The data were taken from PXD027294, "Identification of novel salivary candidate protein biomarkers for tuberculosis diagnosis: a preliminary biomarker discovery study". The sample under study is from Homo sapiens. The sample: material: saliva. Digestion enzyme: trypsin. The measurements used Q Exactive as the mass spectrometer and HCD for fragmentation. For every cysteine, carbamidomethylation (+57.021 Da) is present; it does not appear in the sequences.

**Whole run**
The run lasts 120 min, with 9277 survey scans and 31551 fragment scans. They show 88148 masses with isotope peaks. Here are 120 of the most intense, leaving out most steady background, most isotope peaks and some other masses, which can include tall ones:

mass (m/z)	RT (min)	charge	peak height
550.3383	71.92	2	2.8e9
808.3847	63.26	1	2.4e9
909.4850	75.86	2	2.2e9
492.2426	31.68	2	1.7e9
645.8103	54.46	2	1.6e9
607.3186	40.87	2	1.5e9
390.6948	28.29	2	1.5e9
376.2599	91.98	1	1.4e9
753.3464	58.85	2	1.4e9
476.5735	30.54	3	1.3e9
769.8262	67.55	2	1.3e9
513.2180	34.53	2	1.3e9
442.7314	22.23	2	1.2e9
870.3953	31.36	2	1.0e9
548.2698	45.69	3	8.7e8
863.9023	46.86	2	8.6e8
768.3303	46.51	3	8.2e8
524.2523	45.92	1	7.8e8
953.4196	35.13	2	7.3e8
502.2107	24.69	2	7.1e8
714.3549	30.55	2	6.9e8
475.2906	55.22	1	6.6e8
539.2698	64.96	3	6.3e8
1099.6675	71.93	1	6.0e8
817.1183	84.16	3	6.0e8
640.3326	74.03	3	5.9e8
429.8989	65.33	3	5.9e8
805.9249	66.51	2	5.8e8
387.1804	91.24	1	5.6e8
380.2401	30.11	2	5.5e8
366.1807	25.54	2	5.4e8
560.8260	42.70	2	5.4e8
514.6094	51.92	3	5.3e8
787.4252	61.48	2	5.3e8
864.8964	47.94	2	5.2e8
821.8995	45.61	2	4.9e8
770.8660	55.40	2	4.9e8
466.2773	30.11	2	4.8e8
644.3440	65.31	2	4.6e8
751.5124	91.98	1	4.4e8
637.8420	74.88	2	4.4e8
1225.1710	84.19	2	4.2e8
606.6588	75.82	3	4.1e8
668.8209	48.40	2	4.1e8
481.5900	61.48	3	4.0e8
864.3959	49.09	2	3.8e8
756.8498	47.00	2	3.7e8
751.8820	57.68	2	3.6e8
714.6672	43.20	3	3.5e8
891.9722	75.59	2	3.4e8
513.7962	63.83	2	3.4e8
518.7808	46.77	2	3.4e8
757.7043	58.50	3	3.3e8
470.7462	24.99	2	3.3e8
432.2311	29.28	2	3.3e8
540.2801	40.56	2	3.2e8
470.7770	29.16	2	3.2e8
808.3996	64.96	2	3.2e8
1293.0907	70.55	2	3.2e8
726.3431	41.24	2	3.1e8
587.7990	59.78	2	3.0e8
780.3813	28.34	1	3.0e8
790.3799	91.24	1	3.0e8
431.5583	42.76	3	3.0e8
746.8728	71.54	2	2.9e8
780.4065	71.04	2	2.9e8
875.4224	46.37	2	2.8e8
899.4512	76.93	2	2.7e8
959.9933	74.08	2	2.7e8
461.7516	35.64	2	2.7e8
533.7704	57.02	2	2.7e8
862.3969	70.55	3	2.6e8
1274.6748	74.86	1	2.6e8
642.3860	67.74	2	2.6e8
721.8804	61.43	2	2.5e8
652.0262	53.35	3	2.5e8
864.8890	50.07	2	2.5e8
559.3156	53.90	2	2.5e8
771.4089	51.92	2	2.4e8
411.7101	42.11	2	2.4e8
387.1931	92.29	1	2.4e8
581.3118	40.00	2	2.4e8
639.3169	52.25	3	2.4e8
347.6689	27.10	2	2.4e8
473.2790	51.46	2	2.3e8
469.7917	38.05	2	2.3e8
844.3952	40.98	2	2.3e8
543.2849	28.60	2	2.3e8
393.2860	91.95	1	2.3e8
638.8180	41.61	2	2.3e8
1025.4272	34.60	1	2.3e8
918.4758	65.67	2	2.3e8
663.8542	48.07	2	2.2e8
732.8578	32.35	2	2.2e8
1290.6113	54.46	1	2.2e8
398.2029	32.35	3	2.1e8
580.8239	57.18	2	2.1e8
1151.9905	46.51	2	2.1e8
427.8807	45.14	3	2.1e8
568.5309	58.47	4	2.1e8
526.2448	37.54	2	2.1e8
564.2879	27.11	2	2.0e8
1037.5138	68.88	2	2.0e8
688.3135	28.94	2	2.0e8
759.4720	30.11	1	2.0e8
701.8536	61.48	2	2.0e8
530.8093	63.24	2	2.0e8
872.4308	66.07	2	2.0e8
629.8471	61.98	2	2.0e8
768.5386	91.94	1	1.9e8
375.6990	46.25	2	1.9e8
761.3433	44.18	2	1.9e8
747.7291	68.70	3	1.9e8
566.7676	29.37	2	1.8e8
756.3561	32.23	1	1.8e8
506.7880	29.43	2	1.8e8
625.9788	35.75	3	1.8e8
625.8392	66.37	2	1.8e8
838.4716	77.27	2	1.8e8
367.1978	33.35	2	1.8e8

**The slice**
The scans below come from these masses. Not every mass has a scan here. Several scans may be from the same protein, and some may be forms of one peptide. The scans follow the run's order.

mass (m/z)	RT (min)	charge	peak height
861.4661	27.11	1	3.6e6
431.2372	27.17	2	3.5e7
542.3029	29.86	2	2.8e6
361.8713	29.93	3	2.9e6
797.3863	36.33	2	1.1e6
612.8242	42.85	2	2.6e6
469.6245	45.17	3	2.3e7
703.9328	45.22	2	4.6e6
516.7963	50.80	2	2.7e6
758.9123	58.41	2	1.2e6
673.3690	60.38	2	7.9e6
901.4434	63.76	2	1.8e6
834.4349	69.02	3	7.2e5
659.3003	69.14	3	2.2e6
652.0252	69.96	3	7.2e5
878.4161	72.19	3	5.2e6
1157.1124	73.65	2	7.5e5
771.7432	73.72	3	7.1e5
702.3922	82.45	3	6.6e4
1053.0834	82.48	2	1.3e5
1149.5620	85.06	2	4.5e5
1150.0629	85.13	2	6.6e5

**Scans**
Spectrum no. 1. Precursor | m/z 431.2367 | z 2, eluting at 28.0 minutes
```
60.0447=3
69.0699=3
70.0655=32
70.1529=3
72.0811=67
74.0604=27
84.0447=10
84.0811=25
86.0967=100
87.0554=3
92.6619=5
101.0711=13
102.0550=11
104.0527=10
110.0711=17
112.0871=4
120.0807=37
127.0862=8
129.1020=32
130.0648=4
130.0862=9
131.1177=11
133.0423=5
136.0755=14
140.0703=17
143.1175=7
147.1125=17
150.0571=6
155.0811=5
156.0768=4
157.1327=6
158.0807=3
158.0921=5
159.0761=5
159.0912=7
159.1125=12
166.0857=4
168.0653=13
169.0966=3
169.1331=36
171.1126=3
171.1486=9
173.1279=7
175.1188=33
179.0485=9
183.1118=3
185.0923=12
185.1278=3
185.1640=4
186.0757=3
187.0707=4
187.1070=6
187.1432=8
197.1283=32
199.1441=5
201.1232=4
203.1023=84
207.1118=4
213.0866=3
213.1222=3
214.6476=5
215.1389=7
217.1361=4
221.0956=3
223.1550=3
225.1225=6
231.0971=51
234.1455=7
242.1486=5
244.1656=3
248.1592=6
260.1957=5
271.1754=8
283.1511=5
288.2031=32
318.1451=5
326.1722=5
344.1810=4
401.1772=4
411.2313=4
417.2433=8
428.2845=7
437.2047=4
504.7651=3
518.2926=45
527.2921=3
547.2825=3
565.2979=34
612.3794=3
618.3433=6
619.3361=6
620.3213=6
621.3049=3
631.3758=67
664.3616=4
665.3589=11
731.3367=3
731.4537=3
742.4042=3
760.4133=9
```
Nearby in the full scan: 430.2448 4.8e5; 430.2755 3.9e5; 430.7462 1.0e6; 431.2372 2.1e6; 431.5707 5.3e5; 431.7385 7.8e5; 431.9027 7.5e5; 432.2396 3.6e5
Fragment annotation:
- 86.0967: immonium L/I
- 203.1023: a_2
- 631.3758: y_5
- 231.0971: b_2
- 518.2926: y_4
- 175.1188: y_1
- 288.2031: y_2
- 74.0604: a_1
- 102.0550: immonium E
- 84.0447: immonium E-18
- 760.4133: y_6
- 271.1754: y_2-17
- 417.2433: y_3
- 158.0921: y_1-17
- 326.1722: b_3-18
- 112.0871: immonium R-17
- 344.1810: b_3
- 742.4042: y_6-18
- 213.0866: b_2-18
Best hit: TEITELR (prob. 0.99)
Protein: Keratin, type I cytoskeletal 13 (KRT13, P13646) (or a close relative), a common contaminant

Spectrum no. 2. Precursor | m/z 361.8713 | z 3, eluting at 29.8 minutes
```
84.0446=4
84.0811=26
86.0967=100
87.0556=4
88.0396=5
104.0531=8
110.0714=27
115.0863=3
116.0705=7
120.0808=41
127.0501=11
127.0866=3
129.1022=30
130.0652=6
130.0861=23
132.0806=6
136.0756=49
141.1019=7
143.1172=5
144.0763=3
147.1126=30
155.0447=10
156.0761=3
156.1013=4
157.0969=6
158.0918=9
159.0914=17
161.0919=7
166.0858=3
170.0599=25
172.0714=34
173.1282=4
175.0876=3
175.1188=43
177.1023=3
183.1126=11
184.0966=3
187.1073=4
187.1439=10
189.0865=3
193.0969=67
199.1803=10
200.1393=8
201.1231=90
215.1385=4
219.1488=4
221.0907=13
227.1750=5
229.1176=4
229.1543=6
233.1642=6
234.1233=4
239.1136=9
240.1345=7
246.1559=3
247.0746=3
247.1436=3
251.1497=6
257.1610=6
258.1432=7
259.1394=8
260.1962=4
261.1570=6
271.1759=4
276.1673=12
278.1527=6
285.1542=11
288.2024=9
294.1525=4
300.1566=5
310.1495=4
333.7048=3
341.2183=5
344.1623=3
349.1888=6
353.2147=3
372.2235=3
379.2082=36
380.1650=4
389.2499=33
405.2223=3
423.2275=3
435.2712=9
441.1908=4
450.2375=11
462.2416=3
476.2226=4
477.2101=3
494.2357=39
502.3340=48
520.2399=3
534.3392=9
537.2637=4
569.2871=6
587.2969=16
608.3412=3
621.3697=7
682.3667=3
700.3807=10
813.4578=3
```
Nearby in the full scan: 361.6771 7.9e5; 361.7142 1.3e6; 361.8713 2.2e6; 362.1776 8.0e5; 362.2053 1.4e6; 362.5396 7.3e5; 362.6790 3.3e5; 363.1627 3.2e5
Fragment annotation:
- 86.0967: immonium L/I
- 147.1126: y_1
- 129.1022: a_2
- 110.0714: immonium H
- 84.0811: immonium K-17
- 130.0861: y_1-17
- 587.2969: y_5
- 450.2375: y_4
- 285.1542: int GNL
- 700.3807: y_6
- 104.0531: immonium M
- 349.1888: y_3
- 278.1527: y_2
- 569.2871: y_5-18
- 157.0969: b_2
- 341.2183: int NLL
- 294.1525: y_5^2
- 310.1495: int HTA
- 87.0556: immonium N
- 441.1908: int HTAM
- 813.4578: y_7
- 682.3667: y_6-18
Best hit: VGNLLHTAMK (prob. 0.99)
Protein: Alpha-2-macroglobulin-like protein 1 (A2ML1, A8K2U0)

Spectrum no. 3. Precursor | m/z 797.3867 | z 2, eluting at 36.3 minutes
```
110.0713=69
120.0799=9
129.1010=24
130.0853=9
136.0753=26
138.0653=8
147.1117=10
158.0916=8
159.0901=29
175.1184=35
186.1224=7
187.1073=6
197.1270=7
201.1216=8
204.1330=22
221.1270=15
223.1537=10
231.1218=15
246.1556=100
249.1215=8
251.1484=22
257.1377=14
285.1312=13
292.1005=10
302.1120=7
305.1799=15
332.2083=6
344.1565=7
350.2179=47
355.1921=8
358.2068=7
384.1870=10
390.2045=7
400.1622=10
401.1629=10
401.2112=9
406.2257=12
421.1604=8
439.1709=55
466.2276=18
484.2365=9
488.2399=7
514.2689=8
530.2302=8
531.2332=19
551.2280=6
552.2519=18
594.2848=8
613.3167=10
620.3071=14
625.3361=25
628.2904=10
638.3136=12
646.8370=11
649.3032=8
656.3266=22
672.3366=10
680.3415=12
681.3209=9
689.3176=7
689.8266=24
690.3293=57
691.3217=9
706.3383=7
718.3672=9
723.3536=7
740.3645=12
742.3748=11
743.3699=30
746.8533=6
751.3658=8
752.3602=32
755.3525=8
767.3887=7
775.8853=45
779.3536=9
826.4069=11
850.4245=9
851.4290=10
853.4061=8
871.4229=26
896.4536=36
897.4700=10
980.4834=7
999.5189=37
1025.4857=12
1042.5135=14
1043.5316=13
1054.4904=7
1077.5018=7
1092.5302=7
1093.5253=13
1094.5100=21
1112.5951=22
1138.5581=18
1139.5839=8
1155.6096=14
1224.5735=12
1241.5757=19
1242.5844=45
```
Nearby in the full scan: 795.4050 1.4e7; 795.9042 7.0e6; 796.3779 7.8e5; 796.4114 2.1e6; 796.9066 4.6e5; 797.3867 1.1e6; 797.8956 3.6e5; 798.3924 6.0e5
Fragment annotation:
- 110.0713: immonium H
- 439.1709: b_3
- 175.1184: y_1
- 743.3699: y_7
- 159.0901: immonium W
- 871.4229: y_8
- 656.3266: y_6
- 552.2519: b_4
- 1155.6096: y_10
- 1042.5135: y_9
- 638.3136: y_6-18
- 1025.4857: y_9-17
- 646.8370: y_11^2
- 384.1870: y_3-17
- 401.2112: y_3
- 421.1604: b_3-18
- 158.0916: y_1-17
- 853.4061: y_8-18
- 488.2399: y_4
- 723.3536: b_5
- 706.3383: b_5-17
- 302.1120: b_2
Best hit: DWHLK[+43.0058]QSPASPER (prob. 0.90)
Protein: Keratin, type I cytoskeletal 13 (KRT13, P13646) (or a close relative), a common contaminant

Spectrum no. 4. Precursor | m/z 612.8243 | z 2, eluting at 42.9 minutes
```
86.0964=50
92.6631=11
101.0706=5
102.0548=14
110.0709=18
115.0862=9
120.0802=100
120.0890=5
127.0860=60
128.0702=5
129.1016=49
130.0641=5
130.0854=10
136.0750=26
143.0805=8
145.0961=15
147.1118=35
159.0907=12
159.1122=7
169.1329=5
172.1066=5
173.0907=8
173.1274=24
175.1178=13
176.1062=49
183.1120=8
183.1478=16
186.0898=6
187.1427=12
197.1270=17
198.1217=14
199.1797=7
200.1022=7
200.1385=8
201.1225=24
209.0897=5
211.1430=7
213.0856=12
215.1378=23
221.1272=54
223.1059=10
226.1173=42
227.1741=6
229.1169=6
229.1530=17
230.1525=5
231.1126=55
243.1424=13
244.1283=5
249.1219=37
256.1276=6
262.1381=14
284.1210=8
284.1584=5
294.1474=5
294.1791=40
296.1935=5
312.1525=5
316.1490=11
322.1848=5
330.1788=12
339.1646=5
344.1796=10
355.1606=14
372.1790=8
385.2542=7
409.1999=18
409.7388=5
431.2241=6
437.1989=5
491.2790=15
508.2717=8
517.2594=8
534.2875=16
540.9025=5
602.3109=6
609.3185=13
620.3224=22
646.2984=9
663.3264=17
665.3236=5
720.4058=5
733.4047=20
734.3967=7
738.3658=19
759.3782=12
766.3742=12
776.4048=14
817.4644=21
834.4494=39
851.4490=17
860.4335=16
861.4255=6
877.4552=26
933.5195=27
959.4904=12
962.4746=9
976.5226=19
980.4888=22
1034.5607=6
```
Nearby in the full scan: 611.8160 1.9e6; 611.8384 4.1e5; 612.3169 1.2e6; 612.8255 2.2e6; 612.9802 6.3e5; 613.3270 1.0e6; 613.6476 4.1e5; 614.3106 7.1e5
Fragment annotation:
- 120.0802: immonium F
- 231.1126: b_2-18
- 221.1272: a_2
- 86.0964: immonium L/I
- 129.1016: y_1-18
- 249.1219: b_2
- 147.1118: y_1
- 877.4552: y_7
- 976.5226: y_8
- 663.3264: y_5
- 860.4335: y_7-17
- 534.2875: y_4
- 262.1381: y_2
- 776.4048: y_6
- 102.0548: immonium E
- 759.3782: y_6-17
- 330.1788: b_3-18
- 959.4904: y_8-17
- 344.1796: int TLE
- 130.0854: y_1-17
- 646.2984: y_5-17
- 517.2594: y_4-17
- 431.2241: b_4-18
- 244.1283: y_2-18
Best hit: FTVTLETK[+43.0058]DK (prob. 0.85)
Protein: Alpha-2-macroglobulin-like protein 1 (A2ML1, A8K2U0)

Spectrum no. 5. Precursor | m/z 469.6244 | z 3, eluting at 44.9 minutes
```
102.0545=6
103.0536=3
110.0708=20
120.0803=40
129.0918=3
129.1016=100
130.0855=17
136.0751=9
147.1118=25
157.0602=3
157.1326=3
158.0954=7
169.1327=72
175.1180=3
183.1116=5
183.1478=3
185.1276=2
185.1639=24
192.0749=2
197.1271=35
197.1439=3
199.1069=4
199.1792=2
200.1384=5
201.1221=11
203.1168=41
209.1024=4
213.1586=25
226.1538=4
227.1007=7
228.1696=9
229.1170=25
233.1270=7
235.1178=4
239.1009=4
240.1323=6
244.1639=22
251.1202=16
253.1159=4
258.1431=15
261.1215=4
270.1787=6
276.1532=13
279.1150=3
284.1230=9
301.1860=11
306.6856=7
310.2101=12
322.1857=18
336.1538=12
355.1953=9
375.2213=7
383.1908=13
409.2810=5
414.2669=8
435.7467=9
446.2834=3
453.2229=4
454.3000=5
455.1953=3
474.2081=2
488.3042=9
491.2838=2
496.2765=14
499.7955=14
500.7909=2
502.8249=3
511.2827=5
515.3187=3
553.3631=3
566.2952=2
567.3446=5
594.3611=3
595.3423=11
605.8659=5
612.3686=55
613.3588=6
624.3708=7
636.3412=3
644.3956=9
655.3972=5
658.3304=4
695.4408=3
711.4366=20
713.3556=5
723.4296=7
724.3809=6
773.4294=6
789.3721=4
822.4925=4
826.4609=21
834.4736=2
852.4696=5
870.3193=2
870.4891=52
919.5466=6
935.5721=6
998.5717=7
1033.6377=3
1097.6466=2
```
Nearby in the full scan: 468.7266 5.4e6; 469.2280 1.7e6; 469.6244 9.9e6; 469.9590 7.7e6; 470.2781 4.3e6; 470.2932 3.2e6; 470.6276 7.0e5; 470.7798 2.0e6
Fragment annotation:
- 129.1016: y_1-18
- 169.1327: a_2
- 870.4891: y_8
- 197.1271: b_2
- 147.1118: y_1
- 130.0855: y_1-17
- 258.1431: y_2-18
- 499.7955: y_9^2
- 496.2765: int PEGVL
- 383.1908: int PEGV
- 276.1532: y_2
- 310.2101: b_3
- 595.3423: int PEGVLV
- 644.3956: y_6
- 355.1953: int KPE
- 488.3042: y_4
- 284.1230: int PEG
- 435.7467: y_8^2
- 998.5717: y_9
- 375.2213: y_3
- 270.1787: int GVL
- 919.5466: b_9
- 773.4294: y_7
- 102.0545: immonium E
- 605.8659: y_11^2
- 655.3972: y_12^2
- 852.4696: y_8-18
- 409.2810: b_4
- 1097.6466: y_10
- 491.2838: y_9-17^2
Best hit: PVLVKPEGVLVEK (prob. 0.99)
Protein: Alpha-2-macroglobulin-like protein 1 (A2ML1, A8K2U0)

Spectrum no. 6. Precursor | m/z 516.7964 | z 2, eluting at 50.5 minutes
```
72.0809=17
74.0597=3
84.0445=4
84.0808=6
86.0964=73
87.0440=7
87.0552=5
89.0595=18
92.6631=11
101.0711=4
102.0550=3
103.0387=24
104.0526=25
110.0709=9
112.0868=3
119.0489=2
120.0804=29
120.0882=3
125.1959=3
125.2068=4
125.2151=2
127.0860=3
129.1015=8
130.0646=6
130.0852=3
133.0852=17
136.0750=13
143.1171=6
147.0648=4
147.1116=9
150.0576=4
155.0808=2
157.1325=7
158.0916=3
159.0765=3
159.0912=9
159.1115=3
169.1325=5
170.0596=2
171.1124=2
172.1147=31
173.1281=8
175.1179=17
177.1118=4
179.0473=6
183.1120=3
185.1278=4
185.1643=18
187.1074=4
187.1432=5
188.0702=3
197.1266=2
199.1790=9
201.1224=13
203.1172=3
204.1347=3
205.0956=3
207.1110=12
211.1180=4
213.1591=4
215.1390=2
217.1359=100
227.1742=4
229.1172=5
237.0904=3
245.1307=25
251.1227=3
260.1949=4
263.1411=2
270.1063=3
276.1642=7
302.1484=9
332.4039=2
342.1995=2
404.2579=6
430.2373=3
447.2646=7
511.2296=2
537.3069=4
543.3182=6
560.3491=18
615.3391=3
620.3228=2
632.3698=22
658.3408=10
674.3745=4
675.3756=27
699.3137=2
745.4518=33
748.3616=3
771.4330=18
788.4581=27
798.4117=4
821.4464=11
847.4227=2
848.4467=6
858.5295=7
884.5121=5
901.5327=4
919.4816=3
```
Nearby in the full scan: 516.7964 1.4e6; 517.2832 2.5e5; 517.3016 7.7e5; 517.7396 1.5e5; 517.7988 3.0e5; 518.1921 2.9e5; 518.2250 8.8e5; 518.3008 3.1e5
Fragment annotation:
- 217.1359: a_2
- 86.0964: immonium L/I
- 675.3756: y_5
- 788.4581: y_6
- 104.0526: immonium M
- 245.1307: b_2
- 771.4330: y_6-17
- 560.3491: y_4
- 175.1179: y_1
- 201.1224: int LD-28
- 199.1790: int LL-28
- 276.1642: y_2
- 447.2646: y_3
- 543.3182: y_4-17
- 229.1172: int LD
- 884.5121: y_7-17
- 901.5327: y_7
- 227.1742: int LL
- 430.2373: y_3-17
- 112.0868: immonium R-17
- 74.0597: immonium T
- 158.0916: y_1-17
- 342.1995: int LLD
Best hit: MLLDIK[+43.0058]TR (prob. 0.90)
Protein: Keratin, type I cytoskeletal 13 (KRT13, P13646) (or a close relative), a common contaminant

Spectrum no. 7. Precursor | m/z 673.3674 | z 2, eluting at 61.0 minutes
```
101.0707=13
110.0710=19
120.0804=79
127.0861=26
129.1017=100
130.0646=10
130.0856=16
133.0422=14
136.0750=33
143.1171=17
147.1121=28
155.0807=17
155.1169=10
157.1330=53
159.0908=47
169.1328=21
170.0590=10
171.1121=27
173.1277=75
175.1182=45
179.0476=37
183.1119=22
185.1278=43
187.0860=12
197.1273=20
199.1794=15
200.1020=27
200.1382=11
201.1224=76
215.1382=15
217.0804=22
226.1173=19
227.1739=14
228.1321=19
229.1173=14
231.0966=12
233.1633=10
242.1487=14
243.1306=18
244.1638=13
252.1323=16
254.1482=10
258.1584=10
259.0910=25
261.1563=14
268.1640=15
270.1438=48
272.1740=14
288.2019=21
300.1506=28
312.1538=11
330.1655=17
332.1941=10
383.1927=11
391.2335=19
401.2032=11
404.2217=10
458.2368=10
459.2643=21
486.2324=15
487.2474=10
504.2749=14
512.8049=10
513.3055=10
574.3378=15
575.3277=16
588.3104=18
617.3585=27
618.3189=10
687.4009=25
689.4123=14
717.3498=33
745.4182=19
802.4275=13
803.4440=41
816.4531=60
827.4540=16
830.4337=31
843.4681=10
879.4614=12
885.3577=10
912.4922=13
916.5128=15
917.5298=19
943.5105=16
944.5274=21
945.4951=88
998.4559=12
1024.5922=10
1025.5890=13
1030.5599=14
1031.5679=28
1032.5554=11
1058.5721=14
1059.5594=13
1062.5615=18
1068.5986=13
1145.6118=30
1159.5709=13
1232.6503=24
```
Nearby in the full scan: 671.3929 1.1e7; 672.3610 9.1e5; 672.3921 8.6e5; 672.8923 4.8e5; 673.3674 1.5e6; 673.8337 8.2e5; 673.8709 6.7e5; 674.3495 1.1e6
Fragment annotation:
- 945.4951: y_8
- 201.1224: b_2
- 173.1277: a_2
- 816.4531: y_7
- 270.1438: b_3-18
- 175.1182: y_1
- 1145.6118: y_10
- 617.3585: y_5
- 1232.6503: y_11
- 183.1119: b_2-18
- 288.2019: y_2
- 745.4182: y_6
- 330.1655: int SIE
- 504.2749: y_4
- 1058.5721: y_9
- 101.0707: immonium Q
- 312.1538: int SIE-18
- 401.2032: int SIEA
- 487.2474: y_4-17
Best hit: ISSIEAQLSELR (prob. 0.99)
Protein: Keratin, type I cytoskeletal 13 (KRT13, P13646) (or a close relative), a common contaminant

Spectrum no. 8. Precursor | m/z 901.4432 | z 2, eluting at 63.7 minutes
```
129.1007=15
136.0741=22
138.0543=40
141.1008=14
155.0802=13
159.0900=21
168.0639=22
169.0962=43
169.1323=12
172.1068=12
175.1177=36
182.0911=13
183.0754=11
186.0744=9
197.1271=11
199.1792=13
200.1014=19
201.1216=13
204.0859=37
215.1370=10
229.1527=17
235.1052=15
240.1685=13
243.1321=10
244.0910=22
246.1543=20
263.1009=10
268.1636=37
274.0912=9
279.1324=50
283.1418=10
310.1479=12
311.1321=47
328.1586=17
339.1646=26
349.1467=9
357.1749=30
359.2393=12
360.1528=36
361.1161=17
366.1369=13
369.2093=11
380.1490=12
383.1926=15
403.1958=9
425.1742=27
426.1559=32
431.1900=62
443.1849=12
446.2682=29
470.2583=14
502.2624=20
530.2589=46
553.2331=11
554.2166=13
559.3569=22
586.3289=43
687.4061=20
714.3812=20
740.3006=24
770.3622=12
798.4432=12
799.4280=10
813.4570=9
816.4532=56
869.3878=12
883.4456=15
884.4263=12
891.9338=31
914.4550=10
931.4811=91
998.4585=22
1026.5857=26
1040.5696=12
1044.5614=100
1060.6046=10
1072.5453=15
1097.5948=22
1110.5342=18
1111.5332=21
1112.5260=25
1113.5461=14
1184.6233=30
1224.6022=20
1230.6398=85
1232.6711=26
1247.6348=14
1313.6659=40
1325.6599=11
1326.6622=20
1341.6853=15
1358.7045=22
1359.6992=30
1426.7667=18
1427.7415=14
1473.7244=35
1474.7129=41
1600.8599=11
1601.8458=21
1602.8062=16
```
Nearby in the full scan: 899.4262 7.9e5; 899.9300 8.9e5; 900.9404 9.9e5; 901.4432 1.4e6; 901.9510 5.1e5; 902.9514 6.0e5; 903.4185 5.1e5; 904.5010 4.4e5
Fragment annotation:
- 1044.5614: y_9
- 931.4811: y_8
- 1230.6398: y_10
- 816.4532: y_7
- 311.1321: b_3-17
- 175.1177: y_1
- 1473.7244: y_12
- 426.1559: b_4-17
- 891.9338: p-18^2
- 1359.6992: y_11+i
- 446.2682: y_4
- 425.1742: b_4-18
- 740.3006: b_6-17
- 559.3569: y_5
- 1358.7045: y_11
- 159.0900: immonium W
- 246.1543: y_2
- 687.4061: y_6
- 200.1014: b_2
- 328.1586: b_3
- 554.2166: b_5-17
- 182.0911: b_2-18
- 443.1849: b_4
- 310.1479: b_3-18
- 798.4432: y_7-18
- 172.1068: a_2
- 359.2393: y_3
- 183.0754: b_2-17
- 553.2331: b_5-18
- 799.4280: y_7-17
- 914.4550: y_8-17
Best hit: QAQDQWLDEQLSIAR selected as M+1 (prob. 0.90)
Protein: Serine/threonine-protein phosphatase CPPED1 (CPPED1, Q9BRF8)

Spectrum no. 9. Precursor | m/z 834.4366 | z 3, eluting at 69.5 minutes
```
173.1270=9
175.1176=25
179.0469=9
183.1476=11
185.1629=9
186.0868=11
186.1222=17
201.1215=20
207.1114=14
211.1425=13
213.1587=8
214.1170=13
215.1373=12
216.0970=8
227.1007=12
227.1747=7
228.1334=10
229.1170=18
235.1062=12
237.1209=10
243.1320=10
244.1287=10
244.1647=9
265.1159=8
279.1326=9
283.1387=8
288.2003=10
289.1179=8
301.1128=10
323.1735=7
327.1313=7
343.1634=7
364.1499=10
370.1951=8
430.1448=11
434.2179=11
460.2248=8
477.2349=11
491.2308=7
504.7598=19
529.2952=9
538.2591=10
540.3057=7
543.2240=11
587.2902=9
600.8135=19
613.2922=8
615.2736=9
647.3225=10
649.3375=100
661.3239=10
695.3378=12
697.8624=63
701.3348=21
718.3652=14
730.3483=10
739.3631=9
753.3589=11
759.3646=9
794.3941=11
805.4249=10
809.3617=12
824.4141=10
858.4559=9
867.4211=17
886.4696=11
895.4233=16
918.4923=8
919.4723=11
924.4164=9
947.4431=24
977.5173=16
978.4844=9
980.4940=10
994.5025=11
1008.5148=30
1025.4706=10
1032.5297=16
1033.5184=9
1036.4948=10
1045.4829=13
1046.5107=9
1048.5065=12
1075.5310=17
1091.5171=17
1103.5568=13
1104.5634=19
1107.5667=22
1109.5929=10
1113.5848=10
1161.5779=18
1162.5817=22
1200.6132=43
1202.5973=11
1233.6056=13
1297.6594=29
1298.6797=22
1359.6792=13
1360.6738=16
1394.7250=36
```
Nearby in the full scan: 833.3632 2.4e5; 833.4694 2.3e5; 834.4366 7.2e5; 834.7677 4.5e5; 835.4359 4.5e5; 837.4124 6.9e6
Fragment annotation:
- 649.3375: y_13^2
- 697.8624: y_14^2
- 1200.6132: y_12
- 1394.7250: y_14
- 1008.5148: b_8
- 1297.6594: y_13
- 175.1176: y_1
- 1107.5667: b_9
- 504.7598: b_8^2
- 600.8135: y_12^2
- 867.4211: a_7
- 186.1222: y_3-18^2
- 1032.5297: y_10
- 895.4233: b_7
- 977.5173: y_19^2
- 1103.5568: y_11
- 186.0868: int AGG
- 288.2003: y_2
- 730.3483: b_6-18
- 661.3239: b_5
- 918.4923: y_8
- 283.1387: int PAGG
- 216.0970: int GGT
- 370.1951: b_3-18
Best hit: HLHCISFLVPPPAGGTEEVATIR (prob. 0.99)
Protein: Alpha-2-macroglobulin-like protein 1 (A2ML1, A8K2U0)

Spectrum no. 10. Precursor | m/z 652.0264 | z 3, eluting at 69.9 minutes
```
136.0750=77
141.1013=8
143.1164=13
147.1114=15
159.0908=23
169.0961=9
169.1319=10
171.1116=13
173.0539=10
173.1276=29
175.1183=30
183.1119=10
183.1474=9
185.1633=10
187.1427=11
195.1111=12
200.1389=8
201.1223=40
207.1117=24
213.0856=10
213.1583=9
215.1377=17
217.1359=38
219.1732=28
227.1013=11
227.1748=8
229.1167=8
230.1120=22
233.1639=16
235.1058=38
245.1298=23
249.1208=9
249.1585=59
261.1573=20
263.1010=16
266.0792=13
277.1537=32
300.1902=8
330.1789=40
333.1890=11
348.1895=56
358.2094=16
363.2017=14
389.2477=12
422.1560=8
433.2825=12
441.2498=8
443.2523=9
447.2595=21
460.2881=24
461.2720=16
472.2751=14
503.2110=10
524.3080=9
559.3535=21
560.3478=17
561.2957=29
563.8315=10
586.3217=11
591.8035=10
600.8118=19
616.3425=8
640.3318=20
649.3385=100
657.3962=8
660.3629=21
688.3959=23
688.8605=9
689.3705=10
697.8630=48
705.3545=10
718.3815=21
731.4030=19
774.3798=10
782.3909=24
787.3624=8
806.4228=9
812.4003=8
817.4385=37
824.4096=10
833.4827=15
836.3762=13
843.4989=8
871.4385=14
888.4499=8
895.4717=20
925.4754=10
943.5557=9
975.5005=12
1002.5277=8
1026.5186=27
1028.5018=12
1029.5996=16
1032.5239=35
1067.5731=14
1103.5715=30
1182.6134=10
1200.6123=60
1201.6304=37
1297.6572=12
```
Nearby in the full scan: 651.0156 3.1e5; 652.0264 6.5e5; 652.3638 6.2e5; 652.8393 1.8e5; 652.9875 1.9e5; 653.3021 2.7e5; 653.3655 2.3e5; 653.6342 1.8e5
Relative to scan 9, the neutral mass is about 547.23 Da lighter. Shared peaks include that scan's y_1, y_10, y_11, y_12, y_12^2, y_13, y_13^2 and y_14^2. Shifted by that mass: that scan's b_7 to 348.1895 (b_3 here), b_8 to 461.2720 (b_4 here), b_9 to 560.3478 (b_5 here).
Fragment annotation:
- 649.3385: y_13^2
- 1200.6123: y_12
- 348.1895: b_3
- 697.8630: y_14^2
- 201.1223: b_2
- 330.1789: b_3-18
- 817.4385: y_7
- 1032.5239: y_10
- 1103.5715: y_11
- 175.1183: y_1
- 173.1276: a_2
- 460.2881: y_4
- 688.3959: y_6
- 559.3535: y_5
- 447.2595: int SFLV
- 640.3318: y_13-18^2
- 600.8118: y_12^2
- 560.3478: b_5
- 461.2720: b_4
- 833.4827: b_8-18
- 363.2017: int PPPA
- 975.5005: y_9
- 389.2477: y_3
- 1297.6572: y_13
- 591.8035: y_12-18^2
- 183.1119: b_2-18
- 1182.6134: y_12-18
- 688.8605: y_14-18^2
- 657.3962: b_6
Best hit: ISFLVPPPAGGTEEVATIR (prob. 0.99)
Protein: Alpha-2-macroglobulin-like protein 1 (A2ML1, A8K2U0)

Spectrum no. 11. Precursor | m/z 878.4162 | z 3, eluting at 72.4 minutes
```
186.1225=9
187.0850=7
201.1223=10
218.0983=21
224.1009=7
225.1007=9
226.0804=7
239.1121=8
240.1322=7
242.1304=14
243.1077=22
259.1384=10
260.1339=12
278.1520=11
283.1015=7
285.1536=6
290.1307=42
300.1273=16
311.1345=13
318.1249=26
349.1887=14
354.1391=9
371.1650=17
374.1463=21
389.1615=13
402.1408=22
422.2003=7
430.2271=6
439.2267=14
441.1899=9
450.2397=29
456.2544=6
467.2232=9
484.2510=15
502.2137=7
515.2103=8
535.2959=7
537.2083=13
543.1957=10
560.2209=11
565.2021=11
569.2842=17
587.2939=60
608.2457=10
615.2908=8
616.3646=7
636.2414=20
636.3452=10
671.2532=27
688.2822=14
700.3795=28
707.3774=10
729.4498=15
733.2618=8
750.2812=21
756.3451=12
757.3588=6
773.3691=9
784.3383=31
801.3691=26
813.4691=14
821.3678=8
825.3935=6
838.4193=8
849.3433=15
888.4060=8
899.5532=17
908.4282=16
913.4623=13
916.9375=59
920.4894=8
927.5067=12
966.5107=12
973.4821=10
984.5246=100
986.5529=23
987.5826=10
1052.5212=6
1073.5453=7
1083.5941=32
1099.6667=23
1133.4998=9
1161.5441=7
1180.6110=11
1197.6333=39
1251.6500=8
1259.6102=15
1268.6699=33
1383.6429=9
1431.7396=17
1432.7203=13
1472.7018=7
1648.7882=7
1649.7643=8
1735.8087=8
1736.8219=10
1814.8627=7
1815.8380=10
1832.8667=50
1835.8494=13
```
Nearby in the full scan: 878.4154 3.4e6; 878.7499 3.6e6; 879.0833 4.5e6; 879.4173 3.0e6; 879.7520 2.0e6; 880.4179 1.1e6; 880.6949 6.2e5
Compared with scan 2, the neutral mass is about 1549.63 Da heavier. Shared peaks include scan 2's y_2, y_3, y_4, y_5, y_6 and y_7.
Fragment annotation:
- 984.5246: y_9
- 587.2939: y_5
- 916.9375: y_17^2
- 1832.8667: y_17
- 290.1307: a_2
- 1197.6333: y_11
- 1268.6699: y_12
- 1083.5941: y_10
- 784.3383: b_7-17
- 450.2397: y_4
- 700.3795: y_6
- 671.2532: b_6-17
- 318.1249: b_2
- 801.3691: b_7
- 402.1408: int PSGC
- 243.1077: int NQ
- 374.1463: int MAGN
- 636.2414: int PSGCYA
- 1431.7396: y_13
- 371.1650: int AGNQ
- 569.2842: y_5-18
- 300.1273: int GNQ
- 908.4282: y_17-17^2
- 484.2510: y_9-17^2
- 349.1887: y_3
- 813.4691: y_7
- 688.2822: b_6
- 389.1615: b_3
- 927.5067: y_8
- 966.5107: y_9-18
- 565.2021: int PSGCY
- 278.1520: y_2
- 1180.6110: y_11-17
- 560.2209: b_5
- 1815.8380: y_17-17
- 973.4821: y_18^2
- 543.1957: b_5-17
- 1736.8219: y_16+i
- 773.3691: a_7
- 441.1899: int HTAM
- 239.1121: int HT
- 1251.6500: y_12-17
- 1735.8087: y_16
- 1814.8627: y_17-18
- 1648.7882: y_15
- 285.1536: int ANV
Best hit: WMAGNQLPSGCYANVGNLLHTAMK (prob. 0.99)
Protein: Alpha-2-macroglobulin-like protein 1 (A2ML1, A8K2U0)

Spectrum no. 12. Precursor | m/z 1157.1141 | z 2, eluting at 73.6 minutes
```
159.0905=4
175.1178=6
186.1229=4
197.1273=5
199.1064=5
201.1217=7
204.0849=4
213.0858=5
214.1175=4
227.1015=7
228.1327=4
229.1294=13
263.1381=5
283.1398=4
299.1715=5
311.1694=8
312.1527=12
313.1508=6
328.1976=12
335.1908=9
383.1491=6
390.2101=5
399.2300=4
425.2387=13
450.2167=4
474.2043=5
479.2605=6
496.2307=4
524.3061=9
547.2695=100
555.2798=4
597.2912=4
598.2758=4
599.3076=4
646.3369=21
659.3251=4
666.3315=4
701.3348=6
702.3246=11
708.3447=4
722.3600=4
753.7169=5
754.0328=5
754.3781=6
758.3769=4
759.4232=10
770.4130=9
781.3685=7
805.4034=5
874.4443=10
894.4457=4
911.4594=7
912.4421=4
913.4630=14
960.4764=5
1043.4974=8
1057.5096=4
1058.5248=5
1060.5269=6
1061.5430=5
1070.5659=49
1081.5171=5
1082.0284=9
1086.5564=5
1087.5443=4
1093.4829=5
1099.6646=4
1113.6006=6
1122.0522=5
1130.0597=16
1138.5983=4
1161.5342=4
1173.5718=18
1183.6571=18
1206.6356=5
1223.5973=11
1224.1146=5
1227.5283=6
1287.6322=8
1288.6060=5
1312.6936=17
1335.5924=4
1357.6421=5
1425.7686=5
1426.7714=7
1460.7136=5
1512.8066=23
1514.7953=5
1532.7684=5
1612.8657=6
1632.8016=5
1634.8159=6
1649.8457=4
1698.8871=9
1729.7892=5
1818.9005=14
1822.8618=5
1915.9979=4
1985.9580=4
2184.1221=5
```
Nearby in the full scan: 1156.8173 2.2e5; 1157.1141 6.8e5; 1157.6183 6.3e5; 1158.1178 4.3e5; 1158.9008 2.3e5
Fragment annotation:
- 547.2695: y_5
- 1070.5659: y_10
- 1512.8066: y_14
- 646.3369: y_6
- 1183.6571: y_11
- 1312.6936: y_12
- 229.1294: b_2
- 425.2387: int LPVD
- 328.1976: b_3
- 312.1527: int PVD
- 874.4443: y_8
- 759.4232: y_7
- 335.1908: y_3
- 524.3061: int PVDIV
- 1698.8871: y_16
- 311.1694: b_3-17
- 1426.7714: y_13+i
- 1425.7686: y_13
- 1649.8457: b_16-18
- 399.2300: b_4
- 598.2758: b_6-17
- 597.2912: b_6-18
- 450.2167: y_4
Best hit: GK[+43.0058]VASESVSLELPVDIVPDSTK (prob. 0.90)
Protein: Alpha-2-macroglobulin-like protein 1 (A2ML1, A8K2U0)

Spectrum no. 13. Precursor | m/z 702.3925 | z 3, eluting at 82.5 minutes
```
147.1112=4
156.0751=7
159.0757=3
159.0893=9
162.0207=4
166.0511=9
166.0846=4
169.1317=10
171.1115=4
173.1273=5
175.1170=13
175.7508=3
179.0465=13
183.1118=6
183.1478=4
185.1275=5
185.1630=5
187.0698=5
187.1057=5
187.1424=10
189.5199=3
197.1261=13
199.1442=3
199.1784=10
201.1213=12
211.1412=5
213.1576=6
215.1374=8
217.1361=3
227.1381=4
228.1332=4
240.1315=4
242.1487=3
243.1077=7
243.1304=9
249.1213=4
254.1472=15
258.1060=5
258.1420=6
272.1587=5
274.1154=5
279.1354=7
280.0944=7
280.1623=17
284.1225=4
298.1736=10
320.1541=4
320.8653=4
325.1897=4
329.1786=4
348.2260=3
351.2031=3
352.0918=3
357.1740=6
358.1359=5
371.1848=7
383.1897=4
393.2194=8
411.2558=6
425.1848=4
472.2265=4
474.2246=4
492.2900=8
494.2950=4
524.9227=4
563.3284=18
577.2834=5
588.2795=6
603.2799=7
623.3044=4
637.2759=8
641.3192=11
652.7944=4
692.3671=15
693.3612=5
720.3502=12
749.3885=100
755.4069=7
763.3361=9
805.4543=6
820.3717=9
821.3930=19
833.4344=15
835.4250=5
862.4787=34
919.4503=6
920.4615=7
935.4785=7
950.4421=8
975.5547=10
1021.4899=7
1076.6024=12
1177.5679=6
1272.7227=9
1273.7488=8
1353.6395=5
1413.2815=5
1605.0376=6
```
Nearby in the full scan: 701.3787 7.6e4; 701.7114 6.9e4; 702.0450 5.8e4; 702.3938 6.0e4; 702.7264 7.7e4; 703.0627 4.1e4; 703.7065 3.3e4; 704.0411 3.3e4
Fragment annotation:
- 749.3885: y_7
- 862.4787: y_8
- 563.3284: y_5
- 280.1623: int PVT-18
- 833.4344: b_8
- 692.3671: y_6
- 254.1472: b_3-18
- 175.1170: y_1
- 1076.6024: y_10
- 201.1213: b_2
- 298.1736: int PVT
- 975.5547: y_9
- 1272.7227: y_12
- 492.2900: y_4
- 393.2194: y_3
- 183.1118: b_2-18
- 357.1740: int GEAV
- 411.2558: int PVTL
- 173.1273: a_2
- 272.1587: b_3
- 258.1060: int GEA
Best hit: ISALEYGVPVTLIGEAVFAR (prob. 0.99)
Protein: 6-phosphogluconate dehydrogenase, decarboxylating (PGD, P52209)

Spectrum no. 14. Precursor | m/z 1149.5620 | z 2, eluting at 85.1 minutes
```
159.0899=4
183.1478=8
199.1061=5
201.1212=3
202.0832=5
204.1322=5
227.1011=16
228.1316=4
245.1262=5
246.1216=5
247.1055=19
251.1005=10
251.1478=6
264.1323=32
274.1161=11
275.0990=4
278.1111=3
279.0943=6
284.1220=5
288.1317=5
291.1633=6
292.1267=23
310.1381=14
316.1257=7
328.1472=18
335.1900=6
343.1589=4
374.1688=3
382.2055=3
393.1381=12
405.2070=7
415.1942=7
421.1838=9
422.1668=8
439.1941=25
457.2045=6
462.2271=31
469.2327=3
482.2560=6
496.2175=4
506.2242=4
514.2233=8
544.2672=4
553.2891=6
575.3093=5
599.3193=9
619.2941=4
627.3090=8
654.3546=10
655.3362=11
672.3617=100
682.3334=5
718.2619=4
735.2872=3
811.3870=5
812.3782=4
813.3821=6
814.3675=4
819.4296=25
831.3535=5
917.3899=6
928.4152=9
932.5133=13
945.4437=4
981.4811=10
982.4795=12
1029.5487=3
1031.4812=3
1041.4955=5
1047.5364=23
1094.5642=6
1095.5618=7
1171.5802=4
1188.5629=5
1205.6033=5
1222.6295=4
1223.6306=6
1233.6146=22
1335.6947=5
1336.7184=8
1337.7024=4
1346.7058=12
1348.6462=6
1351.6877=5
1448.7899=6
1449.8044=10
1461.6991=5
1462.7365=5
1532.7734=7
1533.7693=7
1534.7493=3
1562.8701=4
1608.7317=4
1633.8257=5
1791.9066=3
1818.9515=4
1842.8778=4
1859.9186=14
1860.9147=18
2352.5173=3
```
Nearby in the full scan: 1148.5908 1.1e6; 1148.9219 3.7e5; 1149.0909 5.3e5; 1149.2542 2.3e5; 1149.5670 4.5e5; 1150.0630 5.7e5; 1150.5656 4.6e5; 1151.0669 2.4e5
Fragment annotation:
- 672.3617: y_7
- 264.1323: a_2
- 462.2271: y_5
- 819.4296: y_8
- 439.1941: b_3
- 292.1267: b_2
- 1047.5364: y_10
- 1233.6146: y_11
- 1860.9147: y_16+i
- 328.1472: int PET
- 227.1011: int PE
- 310.1381: int PET-18
- 1859.9186: y_16
- 932.5133: y_9
- 1346.7058: y_12
- 655.3362: y_7-17
- 274.1161: b_2-18
- 654.3546: y_7-18
- 421.1838: b_3-18
- 514.2233: int PETW
- 627.3090: int PETWL
- 422.1668: b_3-17
- 405.2070: y_4
- 1533.7693: y_13+i
- 415.1942: int LWD
- 1532.7734: y_13
- 813.3821: int PETWLW
- 291.1633: y_3
- 575.3093: y_6
- 199.1061: int PE-28
- 245.1262: int FP
- 204.1322: y_2
- 288.1317: int TW
- 1633.8257: y_14
- 275.0990: b_2-17
- 1842.8778: y_16-17
- 1608.7317: b_12-18
- 159.0899: immonium W
- 374.1688: int FPE
- 382.2055: int PIGN
Best hit: QYFPETWLWDLFPIGNSGK (prob. 0.98)
Protein: Alpha-2-macroglobulin-like protein 1 (A2ML1, A8K2U0)

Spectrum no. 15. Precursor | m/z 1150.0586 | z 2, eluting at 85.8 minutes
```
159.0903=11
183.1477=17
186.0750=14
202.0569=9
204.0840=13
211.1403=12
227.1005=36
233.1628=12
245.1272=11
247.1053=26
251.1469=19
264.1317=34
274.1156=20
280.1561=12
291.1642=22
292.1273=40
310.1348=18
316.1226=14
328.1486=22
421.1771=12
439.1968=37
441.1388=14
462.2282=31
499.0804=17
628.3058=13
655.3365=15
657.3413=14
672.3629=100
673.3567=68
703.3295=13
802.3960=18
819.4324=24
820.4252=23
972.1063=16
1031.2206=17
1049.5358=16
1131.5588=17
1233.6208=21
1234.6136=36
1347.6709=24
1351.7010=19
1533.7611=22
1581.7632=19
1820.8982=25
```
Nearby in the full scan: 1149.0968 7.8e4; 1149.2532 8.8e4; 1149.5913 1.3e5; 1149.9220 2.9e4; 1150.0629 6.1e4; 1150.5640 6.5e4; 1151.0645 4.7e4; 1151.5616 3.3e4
Fragment annotation: none made
Best hit: unidentified

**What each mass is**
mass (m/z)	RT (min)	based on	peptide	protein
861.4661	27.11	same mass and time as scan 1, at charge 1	TEITELR	KRT13 (or a close relative), a contaminant
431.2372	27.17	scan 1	TEITELR	KRT13 (or a close relative), a contaminant
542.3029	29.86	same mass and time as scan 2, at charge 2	VGNLLHTAMK	A2ML1
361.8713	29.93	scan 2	VGNLLHTAMK	A2ML1
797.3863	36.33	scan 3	DWHLK[+43.0058]QSPASPER	KRT13 (or a close relative), a contaminant
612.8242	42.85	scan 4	FTVTLETK[+43.0058]DK	A2ML1
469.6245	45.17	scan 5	PVLVKPEGVLVEK	A2ML1
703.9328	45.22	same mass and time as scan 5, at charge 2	PVLVKPEGVLVEK	A2ML1
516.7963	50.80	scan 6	MLLDIK[+43.0058]TR	KRT13 (or a close relative), a contaminant
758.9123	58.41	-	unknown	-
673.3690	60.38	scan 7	ISSIEAQLSELR	KRT13 (or a close relative), a contaminant
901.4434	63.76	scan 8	QAQDQWLDEQLSIAR selected as M+1	CPPED1
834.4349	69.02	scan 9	HLHCISFLVPPPAGGTEEVATIR	A2ML1
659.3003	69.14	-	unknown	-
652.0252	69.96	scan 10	ISFLVPPPAGGTEEVATIR	A2ML1
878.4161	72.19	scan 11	WMAGNQLPSGCYANVGNLLHTAMK	A2ML1
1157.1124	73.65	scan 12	GK[+43.0058]VASESVSLELPVDIVPDSTK	A2ML1
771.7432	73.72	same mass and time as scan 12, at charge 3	GK[+43.0058]VASESVSLELPVDIVPDSTK	A2ML1
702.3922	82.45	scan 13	ISALEYGVPVTLIGEAVFAR	PGD
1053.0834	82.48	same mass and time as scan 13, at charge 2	ISALEYGVPVTLIGEAVFAR	PGD
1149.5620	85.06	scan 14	QYFPETWLWDLFPIGNSGK	A2ML1
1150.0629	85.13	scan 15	unknown	-

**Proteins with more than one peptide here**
- Scans 1, 3, 6 and 7: 4 peptides of Keratin, type I cytoskeletal 13 (KRT13, P13646), a common contaminant. These scans cover residues 138-150, 319-325, 367-378 and 390-397 of its 458 residues. 1 of the peptides could also come from a close relative.
- Scans 2, 4, 5, 9, 10, 11, 12 and 14: 8 peptides of Alpha-2-macroglobulin-like protein 1 (A2ML1, A8K2U0). These scans cover residues 52-61, 75-97, 731-749, 900-912, 922-943 and 1065-1088 of its 1454 residues.